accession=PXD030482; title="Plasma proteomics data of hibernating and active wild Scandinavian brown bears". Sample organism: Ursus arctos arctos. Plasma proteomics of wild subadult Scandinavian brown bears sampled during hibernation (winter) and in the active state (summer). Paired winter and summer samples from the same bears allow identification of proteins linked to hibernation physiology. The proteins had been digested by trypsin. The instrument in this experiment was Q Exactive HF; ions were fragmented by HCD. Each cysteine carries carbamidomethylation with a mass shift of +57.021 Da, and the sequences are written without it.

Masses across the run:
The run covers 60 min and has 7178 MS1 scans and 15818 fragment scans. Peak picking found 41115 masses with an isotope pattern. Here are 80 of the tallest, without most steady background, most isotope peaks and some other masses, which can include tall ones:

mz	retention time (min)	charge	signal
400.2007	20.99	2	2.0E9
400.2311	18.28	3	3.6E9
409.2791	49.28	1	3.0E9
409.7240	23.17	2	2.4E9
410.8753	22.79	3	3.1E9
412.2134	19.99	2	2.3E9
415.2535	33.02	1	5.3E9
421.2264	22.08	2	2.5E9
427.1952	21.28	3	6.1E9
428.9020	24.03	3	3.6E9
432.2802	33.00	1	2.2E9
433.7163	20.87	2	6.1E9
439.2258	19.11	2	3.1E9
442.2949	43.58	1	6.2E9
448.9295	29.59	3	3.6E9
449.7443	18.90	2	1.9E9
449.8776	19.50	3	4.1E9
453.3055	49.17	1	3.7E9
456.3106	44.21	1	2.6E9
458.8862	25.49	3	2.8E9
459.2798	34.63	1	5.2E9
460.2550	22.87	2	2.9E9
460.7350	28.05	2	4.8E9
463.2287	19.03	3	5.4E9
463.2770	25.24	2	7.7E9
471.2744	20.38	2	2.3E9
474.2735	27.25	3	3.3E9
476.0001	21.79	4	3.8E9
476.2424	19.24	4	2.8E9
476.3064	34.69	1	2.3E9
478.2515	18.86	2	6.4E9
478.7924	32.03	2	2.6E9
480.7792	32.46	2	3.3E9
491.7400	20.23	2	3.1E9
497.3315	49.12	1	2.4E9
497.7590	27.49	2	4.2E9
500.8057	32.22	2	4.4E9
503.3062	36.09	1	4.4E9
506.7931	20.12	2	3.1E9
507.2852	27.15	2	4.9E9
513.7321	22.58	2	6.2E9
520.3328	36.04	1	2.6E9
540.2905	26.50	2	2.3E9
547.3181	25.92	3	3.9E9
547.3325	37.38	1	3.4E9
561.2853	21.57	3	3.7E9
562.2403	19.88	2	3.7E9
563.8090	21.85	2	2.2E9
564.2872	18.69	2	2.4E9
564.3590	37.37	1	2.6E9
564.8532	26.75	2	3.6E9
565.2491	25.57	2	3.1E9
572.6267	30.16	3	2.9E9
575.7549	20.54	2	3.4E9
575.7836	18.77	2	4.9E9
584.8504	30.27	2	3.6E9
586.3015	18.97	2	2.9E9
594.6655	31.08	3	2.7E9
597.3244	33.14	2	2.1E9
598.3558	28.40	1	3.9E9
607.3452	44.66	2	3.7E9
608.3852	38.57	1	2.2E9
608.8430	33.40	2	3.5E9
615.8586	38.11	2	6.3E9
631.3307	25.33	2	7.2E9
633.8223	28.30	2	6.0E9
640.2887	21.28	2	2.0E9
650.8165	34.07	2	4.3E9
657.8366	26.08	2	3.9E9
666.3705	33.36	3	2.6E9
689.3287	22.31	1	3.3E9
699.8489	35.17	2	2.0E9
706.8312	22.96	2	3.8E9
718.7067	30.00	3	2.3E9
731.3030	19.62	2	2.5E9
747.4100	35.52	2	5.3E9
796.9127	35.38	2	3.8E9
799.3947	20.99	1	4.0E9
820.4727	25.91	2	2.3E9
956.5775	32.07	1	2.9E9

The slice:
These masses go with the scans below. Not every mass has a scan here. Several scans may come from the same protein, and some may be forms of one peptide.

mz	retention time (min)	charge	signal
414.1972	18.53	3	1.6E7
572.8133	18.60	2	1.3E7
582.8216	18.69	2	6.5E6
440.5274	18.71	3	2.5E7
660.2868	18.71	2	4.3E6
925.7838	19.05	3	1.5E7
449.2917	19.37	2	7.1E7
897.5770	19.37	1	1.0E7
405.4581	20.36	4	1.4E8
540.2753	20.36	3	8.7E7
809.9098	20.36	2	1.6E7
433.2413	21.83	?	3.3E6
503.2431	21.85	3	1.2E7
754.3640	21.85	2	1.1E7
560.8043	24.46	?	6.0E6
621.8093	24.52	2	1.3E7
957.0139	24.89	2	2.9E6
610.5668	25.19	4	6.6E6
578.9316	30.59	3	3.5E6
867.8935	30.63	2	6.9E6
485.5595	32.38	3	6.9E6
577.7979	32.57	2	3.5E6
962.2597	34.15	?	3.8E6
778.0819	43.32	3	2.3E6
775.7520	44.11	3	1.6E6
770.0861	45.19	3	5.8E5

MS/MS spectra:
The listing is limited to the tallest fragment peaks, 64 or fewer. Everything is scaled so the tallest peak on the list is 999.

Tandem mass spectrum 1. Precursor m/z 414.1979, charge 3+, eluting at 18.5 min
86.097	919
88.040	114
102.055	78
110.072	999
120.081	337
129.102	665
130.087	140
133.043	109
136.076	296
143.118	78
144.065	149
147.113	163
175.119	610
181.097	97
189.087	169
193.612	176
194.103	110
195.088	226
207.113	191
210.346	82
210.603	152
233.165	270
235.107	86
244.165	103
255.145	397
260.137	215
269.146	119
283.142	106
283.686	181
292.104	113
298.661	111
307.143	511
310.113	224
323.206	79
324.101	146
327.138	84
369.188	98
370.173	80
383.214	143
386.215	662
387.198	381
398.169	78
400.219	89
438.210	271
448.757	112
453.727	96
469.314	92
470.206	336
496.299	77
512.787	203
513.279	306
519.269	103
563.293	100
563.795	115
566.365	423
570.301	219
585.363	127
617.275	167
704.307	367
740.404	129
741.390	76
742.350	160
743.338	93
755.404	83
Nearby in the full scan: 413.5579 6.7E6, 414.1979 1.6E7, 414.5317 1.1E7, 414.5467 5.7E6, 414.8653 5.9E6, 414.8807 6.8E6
Sequence: HGDKVSFYCK (confidence 0.99)
Identified fragments: 110.072 is imm(H) | 129.102 is y1-H2O+ | 307.143 is y2+ | 704.307 is y5+ | 120.081 is imm(F) | 470.206 is y3+ | 136.076 is imm(Y) | 438.210 is b4+ | 195.088 is b2+ | 310.113 is b3+ | 260.137 is b5-H2O++ | 617.275 is y4+ | 147.113 is y1+ | 210.603 is b4-H2O++ | 130.087 is y1-NH3+ | 269.146 is b5++ | 88.040 is imm(D) | 292.104 is b3-H2O+ | 133.043 is imm(C(cam)) | 519.269 is b5-H2O+ | 400.219 is int. GDKV | 398.169 is int. SFY

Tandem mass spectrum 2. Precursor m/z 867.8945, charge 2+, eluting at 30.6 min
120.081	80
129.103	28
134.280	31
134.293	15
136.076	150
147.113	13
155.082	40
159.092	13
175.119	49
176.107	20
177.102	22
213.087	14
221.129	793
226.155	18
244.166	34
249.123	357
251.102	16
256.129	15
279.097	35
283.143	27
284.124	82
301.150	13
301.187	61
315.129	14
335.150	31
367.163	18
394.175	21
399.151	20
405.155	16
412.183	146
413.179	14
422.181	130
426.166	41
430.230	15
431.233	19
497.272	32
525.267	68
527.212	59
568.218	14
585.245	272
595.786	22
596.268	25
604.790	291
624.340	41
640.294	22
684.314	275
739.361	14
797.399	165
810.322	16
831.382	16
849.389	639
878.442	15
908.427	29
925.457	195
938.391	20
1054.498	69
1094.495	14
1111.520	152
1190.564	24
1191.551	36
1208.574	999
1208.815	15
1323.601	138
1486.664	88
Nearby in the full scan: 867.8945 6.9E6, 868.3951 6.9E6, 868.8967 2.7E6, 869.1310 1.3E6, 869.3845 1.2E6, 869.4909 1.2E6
Sequence: TFYDPGEQIVYSCR (confidence 0.99)
Identified fragments: 1208.574 is y10+ | 221.129 is a2+ | 249.123 is b2+ | 604.790 is y10++ | 684.314 is y5+ | 585.245 is y4+ | 925.457 is y7+ | 797.399 is y6+ | 1111.520 is y9+ | 136.076 is imm(Y) | 412.183 is b3+ | 1323.601 is y11+ | 422.181 is y3+ | 1486.664 is y12+ | 284.124 is int. PGE | 120.081 is imm(F) | 1054.498 is y8+ | 525.267 is int. PGEQI | 527.212 is b4+ | 175.119 is y1+ | 426.166 is int. FYD | 155.082 is int. PG | 1191.551 is y10-NH3+ | 279.097 is int. YD | 335.150 is y2+ | 908.427 is y7-NH3+ | 1190.564 is y10-H2O+ | 595.786 is y10-H2O++ | 394.175 is b3-H2O+ | 399.151 is int. DPGE | 938.391 is b8+ | 251.102 is int. YS | 405.155 is y3-NH3+ | 213.087 is int. DP | 568.218 is y4-NH3+ | 315.129 is int. GEQ | 1094.495 is y9-NH3+

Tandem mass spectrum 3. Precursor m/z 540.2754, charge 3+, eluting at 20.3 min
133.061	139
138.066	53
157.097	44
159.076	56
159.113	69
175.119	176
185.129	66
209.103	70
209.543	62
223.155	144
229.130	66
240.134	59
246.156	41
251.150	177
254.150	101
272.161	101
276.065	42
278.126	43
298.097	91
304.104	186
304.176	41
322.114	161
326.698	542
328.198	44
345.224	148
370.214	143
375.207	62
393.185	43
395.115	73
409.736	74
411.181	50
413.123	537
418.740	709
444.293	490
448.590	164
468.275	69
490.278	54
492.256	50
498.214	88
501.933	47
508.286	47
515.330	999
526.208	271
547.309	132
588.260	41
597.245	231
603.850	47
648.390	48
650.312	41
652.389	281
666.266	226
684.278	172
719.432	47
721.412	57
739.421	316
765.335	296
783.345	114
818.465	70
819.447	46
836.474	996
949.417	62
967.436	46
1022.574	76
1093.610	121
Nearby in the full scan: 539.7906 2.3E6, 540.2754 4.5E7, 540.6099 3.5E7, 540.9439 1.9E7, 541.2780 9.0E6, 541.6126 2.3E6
Sequence: DCHLASVPSHAVVAR (confidence 0.99)
Identified fragments: 515.330 is y5+ | 836.474 is y8+ | 418.740 is y8++ | 326.698 is y6++ | 413.123 is b3+ | 444.293 is y4+ | 739.421 is y7+ | 765.335 is b7-H2O+ | 652.389 is y6+ | 526.208 is b4+ | 597.245 is b5+ | 666.266 is b6-H2O+ | 251.150 is int. HL | 175.119 is y1+ | 684.278 is b6+ | 448.590 is y13+++ | 345.224 is y3+ | 223.155 is int. HL-CO | 370.214 is y7++ | 547.309 is y11++ | 1093.610 is y11+ | 783.345 is b7+ | 254.150 is int. LAS-H2O | 272.161 is int. LAS | 298.097 is int. CH | 498.214 is a4+ | 1022.574 is y10+ | 409.736 is y8-H2O++ | 395.115 is b3-H2O+ | 209.103 is int. HA | 818.465 is y8-H2O+ | 468.275 is y9++ | 229.130 is y2-NH3+ | 185.129 is int. LA | 949.417 is b9-H2O+ | 721.412 is y7-H2O+ | 159.076 is int. AS | 411.181 is int. CHL | 492.256 is int. PSHAV | 501.933 is y14+++ | 603.850 is y12++ | 967.436 is b9+ | 819.447 is y8-NH3+ | 328.198 is y3-NH3+ | 393.185 is int. PSHA | 276.065 is b2+ | 246.156 is y2+

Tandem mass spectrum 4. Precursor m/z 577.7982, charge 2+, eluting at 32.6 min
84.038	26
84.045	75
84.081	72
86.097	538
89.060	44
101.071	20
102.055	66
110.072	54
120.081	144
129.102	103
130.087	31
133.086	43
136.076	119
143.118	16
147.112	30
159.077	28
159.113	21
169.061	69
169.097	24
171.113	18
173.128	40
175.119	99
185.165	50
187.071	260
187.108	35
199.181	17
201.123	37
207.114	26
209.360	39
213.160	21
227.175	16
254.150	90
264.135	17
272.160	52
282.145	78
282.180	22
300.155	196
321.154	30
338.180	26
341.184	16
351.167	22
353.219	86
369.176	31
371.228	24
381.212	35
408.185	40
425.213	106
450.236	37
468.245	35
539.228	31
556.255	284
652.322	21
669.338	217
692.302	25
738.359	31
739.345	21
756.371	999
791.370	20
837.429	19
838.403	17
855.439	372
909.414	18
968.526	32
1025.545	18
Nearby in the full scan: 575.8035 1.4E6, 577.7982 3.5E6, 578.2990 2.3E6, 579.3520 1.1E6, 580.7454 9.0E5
Sequence: EGLVSIMSYR (confidence 0.99)
Identified fragments: 756.371 is y6+ | 86.097 is imm(L/I) | 855.439 is y7+ | 556.255 is y4+ | 187.071 is b2+ | 669.338 is y5+ | 300.155 is b3+ | 136.076 is imm(Y) | 425.213 is y3+ | 175.119 is y1+ | 282.145 is b3-H2O+ | 84.045 is imm(E-H2O) | 169.061 is b2-H2O+ | 102.055 is a1+ | 272.160 is a3+ | 185.165 is int. LV-CO | 408.185 is y3-NH3+ | 173.128 is int. SI-CO | 201.123 is int. SI | 187.108 is int. VS | 468.245 is b5-H2O+ | 381.212 is b4-H2O+ | 968.526 is y8+ | 738.359 is y6-H2O+ | 539.228 is y4-NH3+ | 321.154 is y2-NH3+ | 159.077 is a2+ | 338.180 is y2+ | 169.097 is int. VS-H2O | 739.345 is y6-NH3+ | 213.160 is int. LV | 159.113 is int. VS-CO | 837.429 is y7-H2O+ | 171.113 is int. GL | 1025.545 is y9+ | 143.118 is int. GL-CO

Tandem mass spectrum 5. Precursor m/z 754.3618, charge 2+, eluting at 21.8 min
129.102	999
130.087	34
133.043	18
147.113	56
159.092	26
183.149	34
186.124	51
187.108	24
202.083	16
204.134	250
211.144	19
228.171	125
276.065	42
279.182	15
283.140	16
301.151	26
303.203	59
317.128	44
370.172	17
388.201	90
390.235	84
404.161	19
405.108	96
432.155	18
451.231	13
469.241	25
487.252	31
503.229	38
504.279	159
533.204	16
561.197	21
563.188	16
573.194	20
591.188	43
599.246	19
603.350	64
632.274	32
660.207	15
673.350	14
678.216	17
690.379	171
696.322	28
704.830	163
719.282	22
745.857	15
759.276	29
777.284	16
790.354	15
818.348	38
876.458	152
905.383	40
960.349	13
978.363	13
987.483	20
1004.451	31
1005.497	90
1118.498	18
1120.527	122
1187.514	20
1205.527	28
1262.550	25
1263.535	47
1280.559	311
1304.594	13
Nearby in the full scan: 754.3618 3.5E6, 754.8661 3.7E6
Sequence: VKCDEWSVNSVGK (confidence 0.99)
Identified fragments: 129.102 is y1-H2O+ | 1280.559 is y11+ | 204.134 is y2+ | 690.379 is y7+ | 704.830 is y12++ | 504.279 is y5+ | 876.458 is y8+ | 228.171 is b2+ | 1120.527 is y10+ | 405.108 is int. CDE | 388.201 is b3+ | 1005.497 is y9+ | 390.235 is y4+ | 603.350 is y6+ | 303.203 is y3+ | 147.113 is y1+ | 186.124 is y2-H2O+ | 1263.535 is y11-NH3+ | 591.188 is int. CDEW | 276.065 is int. CD | 905.383 is b7+ | 818.348 is b6+ | 503.229 is b4+ | 130.087 is y1-NH3+ | 632.274 is b5+ | 1004.451 is b8+ | 487.252 is y5-NH3+ | 1205.527 is b10+ | 696.322 is y12-NH3++ | 301.151 is int. SVN | 159.092 is imm(W) | 1262.550 is y11-H2O+ | 187.108 is y2-NH3+ | 1187.514 is b10-H2O+ | 987.483 is y9-H2O+ | 404.161 is int. KCD | 211.144 is b2-NH3+ | 133.043 is imm(C(cam)) | 1118.498 is b9+ | 533.204 is int. KCDE | 283.140 is int. SVN-H2O | 202.083 is int. NS | 745.857 is precursor-NH3++ | 790.354 is a6+ | 673.350 is y7-NH3+ | 1304.594 is b11+

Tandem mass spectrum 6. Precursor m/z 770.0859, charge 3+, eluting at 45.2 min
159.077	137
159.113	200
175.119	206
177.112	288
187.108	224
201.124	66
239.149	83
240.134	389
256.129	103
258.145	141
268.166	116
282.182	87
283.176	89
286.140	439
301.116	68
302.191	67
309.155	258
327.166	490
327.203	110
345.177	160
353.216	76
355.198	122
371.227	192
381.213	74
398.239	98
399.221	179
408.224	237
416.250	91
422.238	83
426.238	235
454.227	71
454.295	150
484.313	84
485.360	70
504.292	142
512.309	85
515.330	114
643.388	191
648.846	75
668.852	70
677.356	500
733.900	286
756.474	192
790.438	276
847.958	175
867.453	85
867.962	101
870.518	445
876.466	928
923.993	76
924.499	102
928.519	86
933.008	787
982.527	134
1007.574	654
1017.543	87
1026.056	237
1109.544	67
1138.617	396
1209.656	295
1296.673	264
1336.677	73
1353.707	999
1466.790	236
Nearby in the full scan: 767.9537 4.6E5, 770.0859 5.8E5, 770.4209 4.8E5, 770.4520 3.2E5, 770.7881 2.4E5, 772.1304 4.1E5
Sequence: ASVSVLGDLLGSAMHNIQNLLR (confidence 0.99)
Identified fragments: 1353.707 is y12+ | 876.466 is y16++ | 933.008 is y17++ | 1007.574 is y8+ | 677.356 is y12++ | 327.166 is b4-H2O+ | 870.518 is y7+ | 286.140 is int. LGD | 1138.617 is y9+ | 240.134 is b3-H2O+ | 1209.656 is y10+ | 733.900 is y13++ | 790.438 is y14++ | 1296.673 is y11+ | 1026.056 is y19++ | 1466.790 is y13+ | 426.238 is b5-H2O+ | 187.108 is int. SV | 175.119 is y1+ | 159.113 is int. SV-CO | 756.474 is y6+ | 371.227 is int. LLGS | 643.388 is y5+ | 399.221 is int. LGDL | 847.958 is y15++ | 345.177 is b4+ | 504.292 is y8++ | 258.145 is b3+ | 159.077 is b2+ | 515.330 is y4+ | 924.499 is y17-NH3++ | 867.962 is y16-H2O++ iso1 | 1017.543 is y19-NH3++ | 867.453 is y16-H2O++ | 648.846 is y11++ | 1336.677 is y12-NH3+

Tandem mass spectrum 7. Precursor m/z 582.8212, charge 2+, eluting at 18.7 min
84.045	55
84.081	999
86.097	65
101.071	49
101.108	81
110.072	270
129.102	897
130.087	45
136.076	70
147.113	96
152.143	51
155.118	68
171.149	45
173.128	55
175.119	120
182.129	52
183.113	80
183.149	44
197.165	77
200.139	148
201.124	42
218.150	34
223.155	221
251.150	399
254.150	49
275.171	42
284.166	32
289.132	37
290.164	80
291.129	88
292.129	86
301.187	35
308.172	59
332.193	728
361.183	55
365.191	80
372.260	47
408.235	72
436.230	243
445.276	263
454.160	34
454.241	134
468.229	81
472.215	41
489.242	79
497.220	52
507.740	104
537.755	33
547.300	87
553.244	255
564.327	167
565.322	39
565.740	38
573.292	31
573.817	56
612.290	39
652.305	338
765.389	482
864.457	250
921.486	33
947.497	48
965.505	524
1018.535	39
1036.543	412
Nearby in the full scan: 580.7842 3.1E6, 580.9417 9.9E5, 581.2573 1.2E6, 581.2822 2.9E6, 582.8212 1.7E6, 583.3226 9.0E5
Sequence: KATVLYQGER (confidence 0.99)
Identified fragments: 84.081 is imm(K-NH3) | 965.505 is y8+ | 765.389 is y6+ | 1036.543 is y9+ | 652.305 is y5+ | 864.457 is y7+ | 200.139 is b2+ | 175.119 is y1+ | 101.108 is a1+ | 183.113 is b2-NH3+ | 489.242 is y4+ | 136.076 is imm(Y) | 86.097 is imm(L/I) | 573.817 is precursor-H2O++ | 84.045 is imm(E-H2O) | 361.183 is y3+ | 182.129 is b2-H2O+ | 101.071 is imm(Q) | 947.497 is y8-H2O+ | 472.215 is y4-NH3+ | 1018.535 is y9-H2O+ | 301.187 is b3+

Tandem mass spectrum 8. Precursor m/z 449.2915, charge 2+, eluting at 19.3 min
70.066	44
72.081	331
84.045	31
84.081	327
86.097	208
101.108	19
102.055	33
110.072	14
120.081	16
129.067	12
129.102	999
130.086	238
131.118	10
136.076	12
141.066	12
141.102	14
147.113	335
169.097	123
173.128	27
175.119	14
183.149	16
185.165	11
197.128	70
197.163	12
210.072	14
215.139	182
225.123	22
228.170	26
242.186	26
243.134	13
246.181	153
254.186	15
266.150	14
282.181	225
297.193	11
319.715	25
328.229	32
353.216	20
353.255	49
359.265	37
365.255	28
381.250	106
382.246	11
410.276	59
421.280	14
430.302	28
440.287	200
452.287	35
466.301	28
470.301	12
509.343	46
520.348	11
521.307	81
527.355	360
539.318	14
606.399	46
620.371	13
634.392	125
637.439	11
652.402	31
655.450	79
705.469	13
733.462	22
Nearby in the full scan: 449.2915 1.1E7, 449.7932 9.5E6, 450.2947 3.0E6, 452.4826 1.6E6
Sequence: ELKPAIVK (confidence 0.99)
Identified fragments: 129.102 is y1-H2O+ | 527.355 is y5+ | 147.113 is y1+ | 72.081 is imm(V) | 84.081 is imm(K-NH3) | 130.086 is y1-NH3+ | 282.181 is int. PAI | 86.097 is imm(L/I) | 440.287 is precursor-H2O++ | 215.139 is a2+ | 246.181 is y2+ | 634.392 is b6-H2O+ | 169.097 is int. PA | 381.250 is int. PAIV | 521.307 is b5-H2O+ | 655.450 is y6+ | 410.276 is int. LKPA | 70.066 is imm(P) | 359.265 is y3+ | 102.055 is a1+ | 328.229 is y6++ | 652.402 is b6+ | 84.045 is imm(E-H2O) | 430.302 is y4+ | 242.186 is int. LK | 228.170 is y2-H2O+ | 319.715 is y6-NH3++ | 225.123 is b2-H2O+ | 733.462 is b7-H2O+ | 353.216 is b3-H2O+ | 101.108 is imm(K) | 539.318 is b5+ | 141.102 is int. PA-CO | 243.134 is b2+ | 297.193 is int. KPA

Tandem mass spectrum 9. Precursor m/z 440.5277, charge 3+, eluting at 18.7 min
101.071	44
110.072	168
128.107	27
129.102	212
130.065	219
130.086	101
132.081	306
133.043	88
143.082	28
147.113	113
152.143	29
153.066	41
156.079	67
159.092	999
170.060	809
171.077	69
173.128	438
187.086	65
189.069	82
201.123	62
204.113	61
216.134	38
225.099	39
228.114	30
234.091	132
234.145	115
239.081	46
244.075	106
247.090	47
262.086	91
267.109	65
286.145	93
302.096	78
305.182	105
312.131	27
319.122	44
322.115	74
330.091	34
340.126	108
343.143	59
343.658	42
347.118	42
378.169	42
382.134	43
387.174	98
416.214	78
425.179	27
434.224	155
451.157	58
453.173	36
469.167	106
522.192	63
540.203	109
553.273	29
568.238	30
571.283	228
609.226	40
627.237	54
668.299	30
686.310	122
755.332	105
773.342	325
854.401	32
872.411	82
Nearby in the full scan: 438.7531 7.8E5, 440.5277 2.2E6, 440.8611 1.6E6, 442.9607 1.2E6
Sequence: WCTVSN[Deamidated]HEASK (confidence 0.99)
Identified fragments: 159.092 is imm(W) | 173.128 is int. TV-CO | 773.342 is y7+ | 571.283 is y5+ | 129.102 is y1-H2O+ | 110.072 is imm(H) | 434.224 is y4+ | 234.091 is int. CT-CO | 686.310 is y6+ | 234.145 is y2+ | 147.113 is y1+ | 340.126 is int. SN[Deamidated]H | 244.075 is int. CT-H2O | 469.167 is int. SN[Deamidated]HE | 305.182 is y3+ | 755.332 is y7-H2O+ | 130.086 is y1-NH3+ | 387.174 is y7++ | 286.145 is y5++ | 262.086 is int. CT | 133.043 is imm(C(cam)) | 872.411 is y8+ | 416.214 is y4-H2O+ | 322.115 is int. SN[Deamidated]H-H2O | 267.109 is int. HE | 201.123 is int. TV | 319.122 is a2+ | 382.134 is int. N[Deamidated]HE | 343.658 is y6++ | 347.118 is b2+ | 378.169 is y7-H2O++ | 216.134 is y2-H2O+ | 453.173 is int. N[Deamidated]HEA | 854.401 is y8-H2O+ | 668.299 is y6-H2O+ | 553.273 is y5-H2O+ | 425.179 is int. HEAS

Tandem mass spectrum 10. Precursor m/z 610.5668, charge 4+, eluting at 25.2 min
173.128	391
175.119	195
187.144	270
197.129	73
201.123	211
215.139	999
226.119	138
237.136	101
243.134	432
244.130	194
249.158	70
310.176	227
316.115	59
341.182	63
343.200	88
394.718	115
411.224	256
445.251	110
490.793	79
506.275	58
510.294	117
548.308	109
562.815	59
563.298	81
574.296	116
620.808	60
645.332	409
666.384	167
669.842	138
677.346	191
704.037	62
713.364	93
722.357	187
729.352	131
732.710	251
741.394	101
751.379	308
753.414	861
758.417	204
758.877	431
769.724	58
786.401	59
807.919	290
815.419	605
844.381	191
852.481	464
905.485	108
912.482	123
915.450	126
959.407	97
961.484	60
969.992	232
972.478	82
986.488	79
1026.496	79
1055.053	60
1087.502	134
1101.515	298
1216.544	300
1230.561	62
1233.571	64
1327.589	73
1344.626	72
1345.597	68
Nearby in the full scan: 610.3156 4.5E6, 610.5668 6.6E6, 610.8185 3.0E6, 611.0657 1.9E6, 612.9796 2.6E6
Sequence: LESGIDTGRVEADDKVSGVVTYK as its M+1 isotope (confidence 0.99)
Identified fragments: 215.139 is a2+ | 753.414 is y7+ | 852.481 is y8+ | 243.134 is b2+ | 411.224 is y3+ | 732.710 is y21+++ | 969.992 is y18++ | 310.176 is y2+ | 244.130 is int. VSG | 666.384 is y6+ | 226.119 is int. VSG-H2O | 915.450 is b18++ | 912.482 is y17++ | 510.294 is y4+ | 548.308 is y10++ | 343.200 is int. DKV | 490.793 is y9++ | 1055.053 is y20++ | 961.484 is y18-NH3++ | 316.115 is int. EAD

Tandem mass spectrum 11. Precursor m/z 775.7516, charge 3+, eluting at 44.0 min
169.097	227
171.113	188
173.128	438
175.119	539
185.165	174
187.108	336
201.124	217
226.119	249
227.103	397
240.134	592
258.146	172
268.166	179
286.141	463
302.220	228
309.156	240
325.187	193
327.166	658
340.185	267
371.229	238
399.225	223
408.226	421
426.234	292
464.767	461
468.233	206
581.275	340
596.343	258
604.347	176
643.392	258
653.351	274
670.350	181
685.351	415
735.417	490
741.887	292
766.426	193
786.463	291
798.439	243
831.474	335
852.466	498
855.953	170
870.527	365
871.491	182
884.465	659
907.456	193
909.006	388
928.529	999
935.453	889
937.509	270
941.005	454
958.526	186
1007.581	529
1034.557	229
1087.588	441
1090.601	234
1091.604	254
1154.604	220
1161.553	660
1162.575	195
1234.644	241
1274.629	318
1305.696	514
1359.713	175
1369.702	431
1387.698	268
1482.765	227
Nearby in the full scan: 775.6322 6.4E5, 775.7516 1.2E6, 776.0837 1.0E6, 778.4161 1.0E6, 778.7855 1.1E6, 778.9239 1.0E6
Sequence: ASVSVLGDLLGSAM[Oxidation]HNIQNLLR as its M+1 isotope (confidence 0.98)
Identified fragments: 884.465 is y16++ | 327.166 is b4-H2O+ | 240.134 is b3-H2O+ | 175.119 is y1+ | 1007.581 is y8+ | 1305.696 is y12-CH4SO+ | 852.466 is y16-CH4SO++ | 286.141 is int. LGD | 941.005 is y17++ | 1369.702 is y12+ | 685.351 is y12++ | 909.006 is y17-CH4SO++ | 870.527 is y7+ | 426.234 is b5-H2O+ | 741.887 is y13++ | 653.351 is y12-CH4SO++ | 596.343 is b7-H2O+ | 643.392 is y5+ | 798.439 is y14++ | 371.229 is int. LLGS | 1482.765 is y13+ | 399.225 is int. LGDL | 1154.604 is y9+ | 258.146 is b3+ | 855.953 is y15++

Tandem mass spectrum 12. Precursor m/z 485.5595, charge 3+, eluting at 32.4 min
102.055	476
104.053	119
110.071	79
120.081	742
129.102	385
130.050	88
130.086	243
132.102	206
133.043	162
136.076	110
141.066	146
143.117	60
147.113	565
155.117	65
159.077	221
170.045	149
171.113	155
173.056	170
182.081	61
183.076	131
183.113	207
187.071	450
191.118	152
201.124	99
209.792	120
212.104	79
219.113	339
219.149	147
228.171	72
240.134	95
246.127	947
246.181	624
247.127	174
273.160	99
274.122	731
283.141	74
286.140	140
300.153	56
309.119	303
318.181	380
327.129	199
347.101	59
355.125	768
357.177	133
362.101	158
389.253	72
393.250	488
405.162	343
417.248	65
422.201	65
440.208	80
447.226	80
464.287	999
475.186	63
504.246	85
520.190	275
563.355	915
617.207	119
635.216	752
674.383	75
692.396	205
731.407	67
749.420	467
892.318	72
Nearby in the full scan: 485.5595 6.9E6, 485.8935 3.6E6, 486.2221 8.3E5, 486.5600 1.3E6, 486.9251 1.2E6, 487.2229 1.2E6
Sequence: CLMDDAGEVAFVK (confidence 0.99)
Identified fragments: 464.287 is y4+ | 246.127 is a2+ | 563.355 is y5+ | 635.216 is b5+ | 120.081 is imm(F) | 274.122 is b2+ | 246.181 is y2+ | 147.113 is y1+ | 393.250 is y3+ | 102.055 is imm(E) | 749.420 is y7+ | 187.071 is int. DA | 129.102 is y1-H2O+ | 318.181 is int. VAF | 405.162 is b3+ | 219.113 is int. AF | 520.190 is b4+ | 130.086 is y1-NH3+ | 159.077 is int. DA-CO | 692.396 is y6+ | 133.043 is a1+ | 362.101 is int. MDD | 171.113 is int. VA | 191.118 is int. AF-CO | 286.140 is int. GEV | 357.177 is int. AGEV | 104.053 is imm(M) | 617.207 is b5-H2O+ | 447.226 is int. EVAF | 674.383 is y6-H2O+ | 228.171 is y2-H2O+ | 892.318 is b8+ | 731.407 is y7-H2O+ | 417.248 is int. VAFV | 475.186 is int. LMDD | 143.117 is int. VA-CO | 300.153 is int. EVA

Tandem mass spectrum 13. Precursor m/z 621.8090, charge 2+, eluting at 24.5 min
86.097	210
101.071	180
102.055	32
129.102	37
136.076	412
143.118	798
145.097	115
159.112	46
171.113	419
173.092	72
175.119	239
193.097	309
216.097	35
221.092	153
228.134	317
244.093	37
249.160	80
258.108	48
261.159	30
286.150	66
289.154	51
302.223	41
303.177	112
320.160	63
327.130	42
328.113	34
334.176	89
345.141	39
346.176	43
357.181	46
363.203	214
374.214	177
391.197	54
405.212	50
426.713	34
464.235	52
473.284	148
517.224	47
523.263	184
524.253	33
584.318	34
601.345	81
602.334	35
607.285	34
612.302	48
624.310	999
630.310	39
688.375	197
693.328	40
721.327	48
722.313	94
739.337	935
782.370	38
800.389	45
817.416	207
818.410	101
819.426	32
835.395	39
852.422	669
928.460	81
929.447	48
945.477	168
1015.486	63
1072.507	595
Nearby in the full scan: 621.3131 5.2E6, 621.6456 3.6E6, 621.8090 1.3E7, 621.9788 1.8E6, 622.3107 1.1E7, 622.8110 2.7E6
Sequence: AVGYLN[Deamidated]TGYQR (confidence 0.99)
Identified fragments: 624.310 is y5+ | 739.337 is y6+ | 143.118 is a2+ | 852.422 is y7+ | 1072.507 is y9+ | 171.113 is b2+ | 136.076 is imm(Y) | 228.134 is b3+ | 193.097 is int. GY-CO | 175.119 is y1+ | 363.203 is a4+ | 86.097 is imm(L/I) | 523.263 is y4+ | 101.071 is imm(Q) | 221.092 is int. GY | 303.177 is y2+ | 722.313 is y6-NH3+ | 334.176 is int. GYL | 286.150 is y2-NH3+ | 320.160 is int. VGY | 1015.486 is y8+ | 391.197 is b4+ | 721.327 is y6-H2O+ | 835.395 is y7-NH3+ | 426.713 is y7++ | 607.285 is y5-NH3+

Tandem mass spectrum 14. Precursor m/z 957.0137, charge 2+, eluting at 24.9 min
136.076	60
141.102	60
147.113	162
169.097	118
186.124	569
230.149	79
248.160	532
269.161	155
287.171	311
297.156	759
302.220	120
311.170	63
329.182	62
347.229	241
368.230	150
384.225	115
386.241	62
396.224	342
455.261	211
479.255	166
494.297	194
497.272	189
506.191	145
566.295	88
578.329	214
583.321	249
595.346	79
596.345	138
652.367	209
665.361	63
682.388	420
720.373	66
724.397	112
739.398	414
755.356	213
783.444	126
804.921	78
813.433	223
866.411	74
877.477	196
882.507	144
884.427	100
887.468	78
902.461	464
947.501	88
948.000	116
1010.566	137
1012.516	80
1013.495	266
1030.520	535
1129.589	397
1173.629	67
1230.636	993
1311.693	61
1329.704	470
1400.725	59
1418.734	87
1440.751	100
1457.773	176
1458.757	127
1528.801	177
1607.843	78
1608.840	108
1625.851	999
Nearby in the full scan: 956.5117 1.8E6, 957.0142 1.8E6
Sequence: TGKPAQVTVQYSGTFVTK as its M+1 isotope (confidence 0.99)
Identified fragments: 1625.851 is y15+ | 1230.636 is y11+ | 297.156 is int. PAQ | 186.124 is int. GK | 1030.520 is y9+ | 248.160 is y2+ | 1329.704 is y12+ | 902.461 is y8+ | 682.388 is b7+ | 739.398 is y7+ | 1129.589 is y10+ | 396.224 is int. PAQV | 287.171 is b3+ | 1013.495 is y9-NH3+ | 583.321 is b6+ | 347.229 is y3+ | 813.433 is y15++ | 455.261 is b5+ | 652.367 is y6+ | 877.477 is y16++ | 494.297 is y4+ | 497.272 is b10-NH3++ | 1528.801 is y14+ | 1457.773 is y13+ | 147.113 is y1+ | 269.161 is b3-H2O+ | 882.507 is b9+ | 596.345 is int. PAQVTV | 1010.566 is b10+ | 783.444 is b8+ | 169.097 is int. PA | 948.000 is precursor-NH3++ | 384.225 is b4+ | 1608.840 is y15-NH3+ | 566.295 is b6-NH3+ | 947.501 is precursor-H2O++ | 1418.734 is b14+ | 1012.516 is y9-H2O+ | 230.149 is y2-H2O+ | 595.346 is y5+ | 1607.843 is y15-H2O+ | 804.921 is y15-NH3++ | 1173.629 is b11+ | 720.373 is y13-H2O++ | 665.361 is y12++ | 311.170 is int. QVT-H2O | 329.182 is int. QVT | 1311.693 is y12-H2O+ | 141.102 is int. PA-CO | 136.076 is imm(Y) | 1400.725 is b14-H2O+

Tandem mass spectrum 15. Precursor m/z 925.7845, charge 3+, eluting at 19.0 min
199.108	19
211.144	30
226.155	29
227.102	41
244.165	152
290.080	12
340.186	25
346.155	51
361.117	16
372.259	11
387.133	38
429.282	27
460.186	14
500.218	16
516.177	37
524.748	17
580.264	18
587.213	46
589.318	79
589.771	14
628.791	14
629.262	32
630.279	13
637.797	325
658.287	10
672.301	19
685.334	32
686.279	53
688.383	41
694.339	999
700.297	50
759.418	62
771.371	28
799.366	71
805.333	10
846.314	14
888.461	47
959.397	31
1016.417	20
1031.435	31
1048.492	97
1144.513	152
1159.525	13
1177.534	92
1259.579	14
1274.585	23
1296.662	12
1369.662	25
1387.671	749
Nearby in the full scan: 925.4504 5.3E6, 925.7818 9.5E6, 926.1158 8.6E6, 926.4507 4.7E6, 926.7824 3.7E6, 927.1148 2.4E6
Sequence: no reliable match

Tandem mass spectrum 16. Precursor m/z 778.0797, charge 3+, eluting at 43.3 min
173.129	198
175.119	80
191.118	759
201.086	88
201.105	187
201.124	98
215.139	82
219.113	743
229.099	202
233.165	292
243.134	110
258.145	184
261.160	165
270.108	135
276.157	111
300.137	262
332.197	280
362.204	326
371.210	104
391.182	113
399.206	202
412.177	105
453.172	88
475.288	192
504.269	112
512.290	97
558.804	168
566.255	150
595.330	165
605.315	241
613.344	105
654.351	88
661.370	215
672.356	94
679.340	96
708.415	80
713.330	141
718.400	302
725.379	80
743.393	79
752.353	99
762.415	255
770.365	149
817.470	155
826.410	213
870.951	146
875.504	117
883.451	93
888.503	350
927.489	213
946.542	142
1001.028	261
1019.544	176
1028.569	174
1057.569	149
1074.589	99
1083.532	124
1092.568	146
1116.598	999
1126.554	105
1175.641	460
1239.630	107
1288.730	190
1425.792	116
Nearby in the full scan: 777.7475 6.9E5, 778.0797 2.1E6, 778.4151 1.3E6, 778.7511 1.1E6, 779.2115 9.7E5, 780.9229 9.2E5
Sequence: AFIFIDEAHITQALTWLSQK (confidence 0.99)
Identified fragments: 191.118 is a2+ | 219.113 is b2+ | 1175.641 is y10+ | 362.204 is y3+ | 233.165 is int. FI-CO | 332.197 is b3+ | 1001.028 is y17++ | 762.415 is y6+ | 661.370 is y5+ | 927.489 is y16++ | 173.129 is int. LS-CO | 475.288 is y4+ | 1288.730 is y11+ | 201.105 is b2-H2O+ | 258.145 is y2-NH3+ | 261.160 is int. FI | 1057.569 is y18++ | 870.951 is y15++ | 946.542 is y8+ | 875.504 is y7+ | 1425.792 is y12+ | 1074.589 is y9+ | 201.124 is int. LS | 201.086 is int. EA | 453.172 is int. DEAH | 215.139 is int. IT

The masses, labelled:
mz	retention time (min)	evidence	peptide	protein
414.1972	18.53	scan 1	HGDKVSFYCK	APOH
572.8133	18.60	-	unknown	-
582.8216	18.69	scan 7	KATVLYQGER	APOH
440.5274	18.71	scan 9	WCTVSN[Deamidated]HEASK	Serotransferrin (A0A452RUE7)
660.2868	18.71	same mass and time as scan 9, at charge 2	WCTVSN[Deamidated]HEASK	Serotransferrin (A0A452RUE7)
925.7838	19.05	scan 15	unknown	-
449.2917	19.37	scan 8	ELKPAIVK	Alpha-2-macroglobulin (A0A384CLK6)
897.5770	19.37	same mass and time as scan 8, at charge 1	ELKPAIVK	Alpha-2-macroglobulin (A0A384CLK6)
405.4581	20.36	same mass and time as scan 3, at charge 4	DCHLASVPSHAVVAR	Serotransferrin (A0A452RUE7)
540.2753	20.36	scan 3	DCHLASVPSHAVVAR	Serotransferrin (A0A452RUE7)
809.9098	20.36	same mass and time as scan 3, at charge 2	DCHLASVPSHAVVAR	Serotransferrin (A0A452RUE7)
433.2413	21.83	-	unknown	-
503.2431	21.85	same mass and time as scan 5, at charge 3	VKCDEWSVNSVGK	Serotransferrin (A0A452RUE7)
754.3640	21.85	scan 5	VKCDEWSVNSVGK	Serotransferrin (A0A452RUE7)
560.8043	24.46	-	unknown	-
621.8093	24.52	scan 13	AVGYLN[Deamidated]TGYQR	Alpha-2-macroglobulin (A0A384CLK6)
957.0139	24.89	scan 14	TGKPAQVTVQYSGTFVTK as its M+1 isotope	Alpha-2-macroglobulin (A0A384CLK6)
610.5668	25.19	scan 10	LESGIDTGRVEADDKVSGVVTYK as its M+1 isotope	IGHM
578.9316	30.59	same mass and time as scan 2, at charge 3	TFYDPGEQIVYSCR	APOH
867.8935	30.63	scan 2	TFYDPGEQIVYSCR	APOH
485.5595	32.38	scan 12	CLMDDAGEVAFVK	Serotransferrin (A0A452RUE7)
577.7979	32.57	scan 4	EGLVSIMSYR	Complement C5 (A0A452QL31)
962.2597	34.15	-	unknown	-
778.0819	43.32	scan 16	AFIFIDEAHITQALTWLSQK	Alpha-2-macroglobulin (A0A384CLK6)
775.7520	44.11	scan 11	ASVSVLGDLLGSAM[Oxidation]HNIQNLLR as its M+1 isotope	Alpha-2-macroglobulin (A0A384CLK6)
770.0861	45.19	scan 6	ASVSVLGDLLGSAMHNIQNLLR	Alpha-2-macroglobulin (A0A384CLK6)

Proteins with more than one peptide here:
- Scans 1, 2 and 7: 3 peptides of Beta-2-glycoprotein 1 (APOH, A0A452RRK4, Ursus americanus). These scans cover residues 39-52, 270-279 and 292-301 of its 345 residues.
- Scans 3, 5, 9 and 12: 4 peptides of Serotransferrin (TF, A0A452RUE7, Ursus americanus). These scans cover residues 28-38, 218-230, 265-279 and 378-390 of its 709 residues.
- Scans 6, 8, 11, 13, 14 and 16: 5 peptides of Alpha-2-macroglobulin (LOC103669158, A0A384CLK6, Ursus maritimus). These scans cover residues 972-993, 1030-1040, 1080-1099, 1298-1315 and 1467-1474 of its 1500 residues.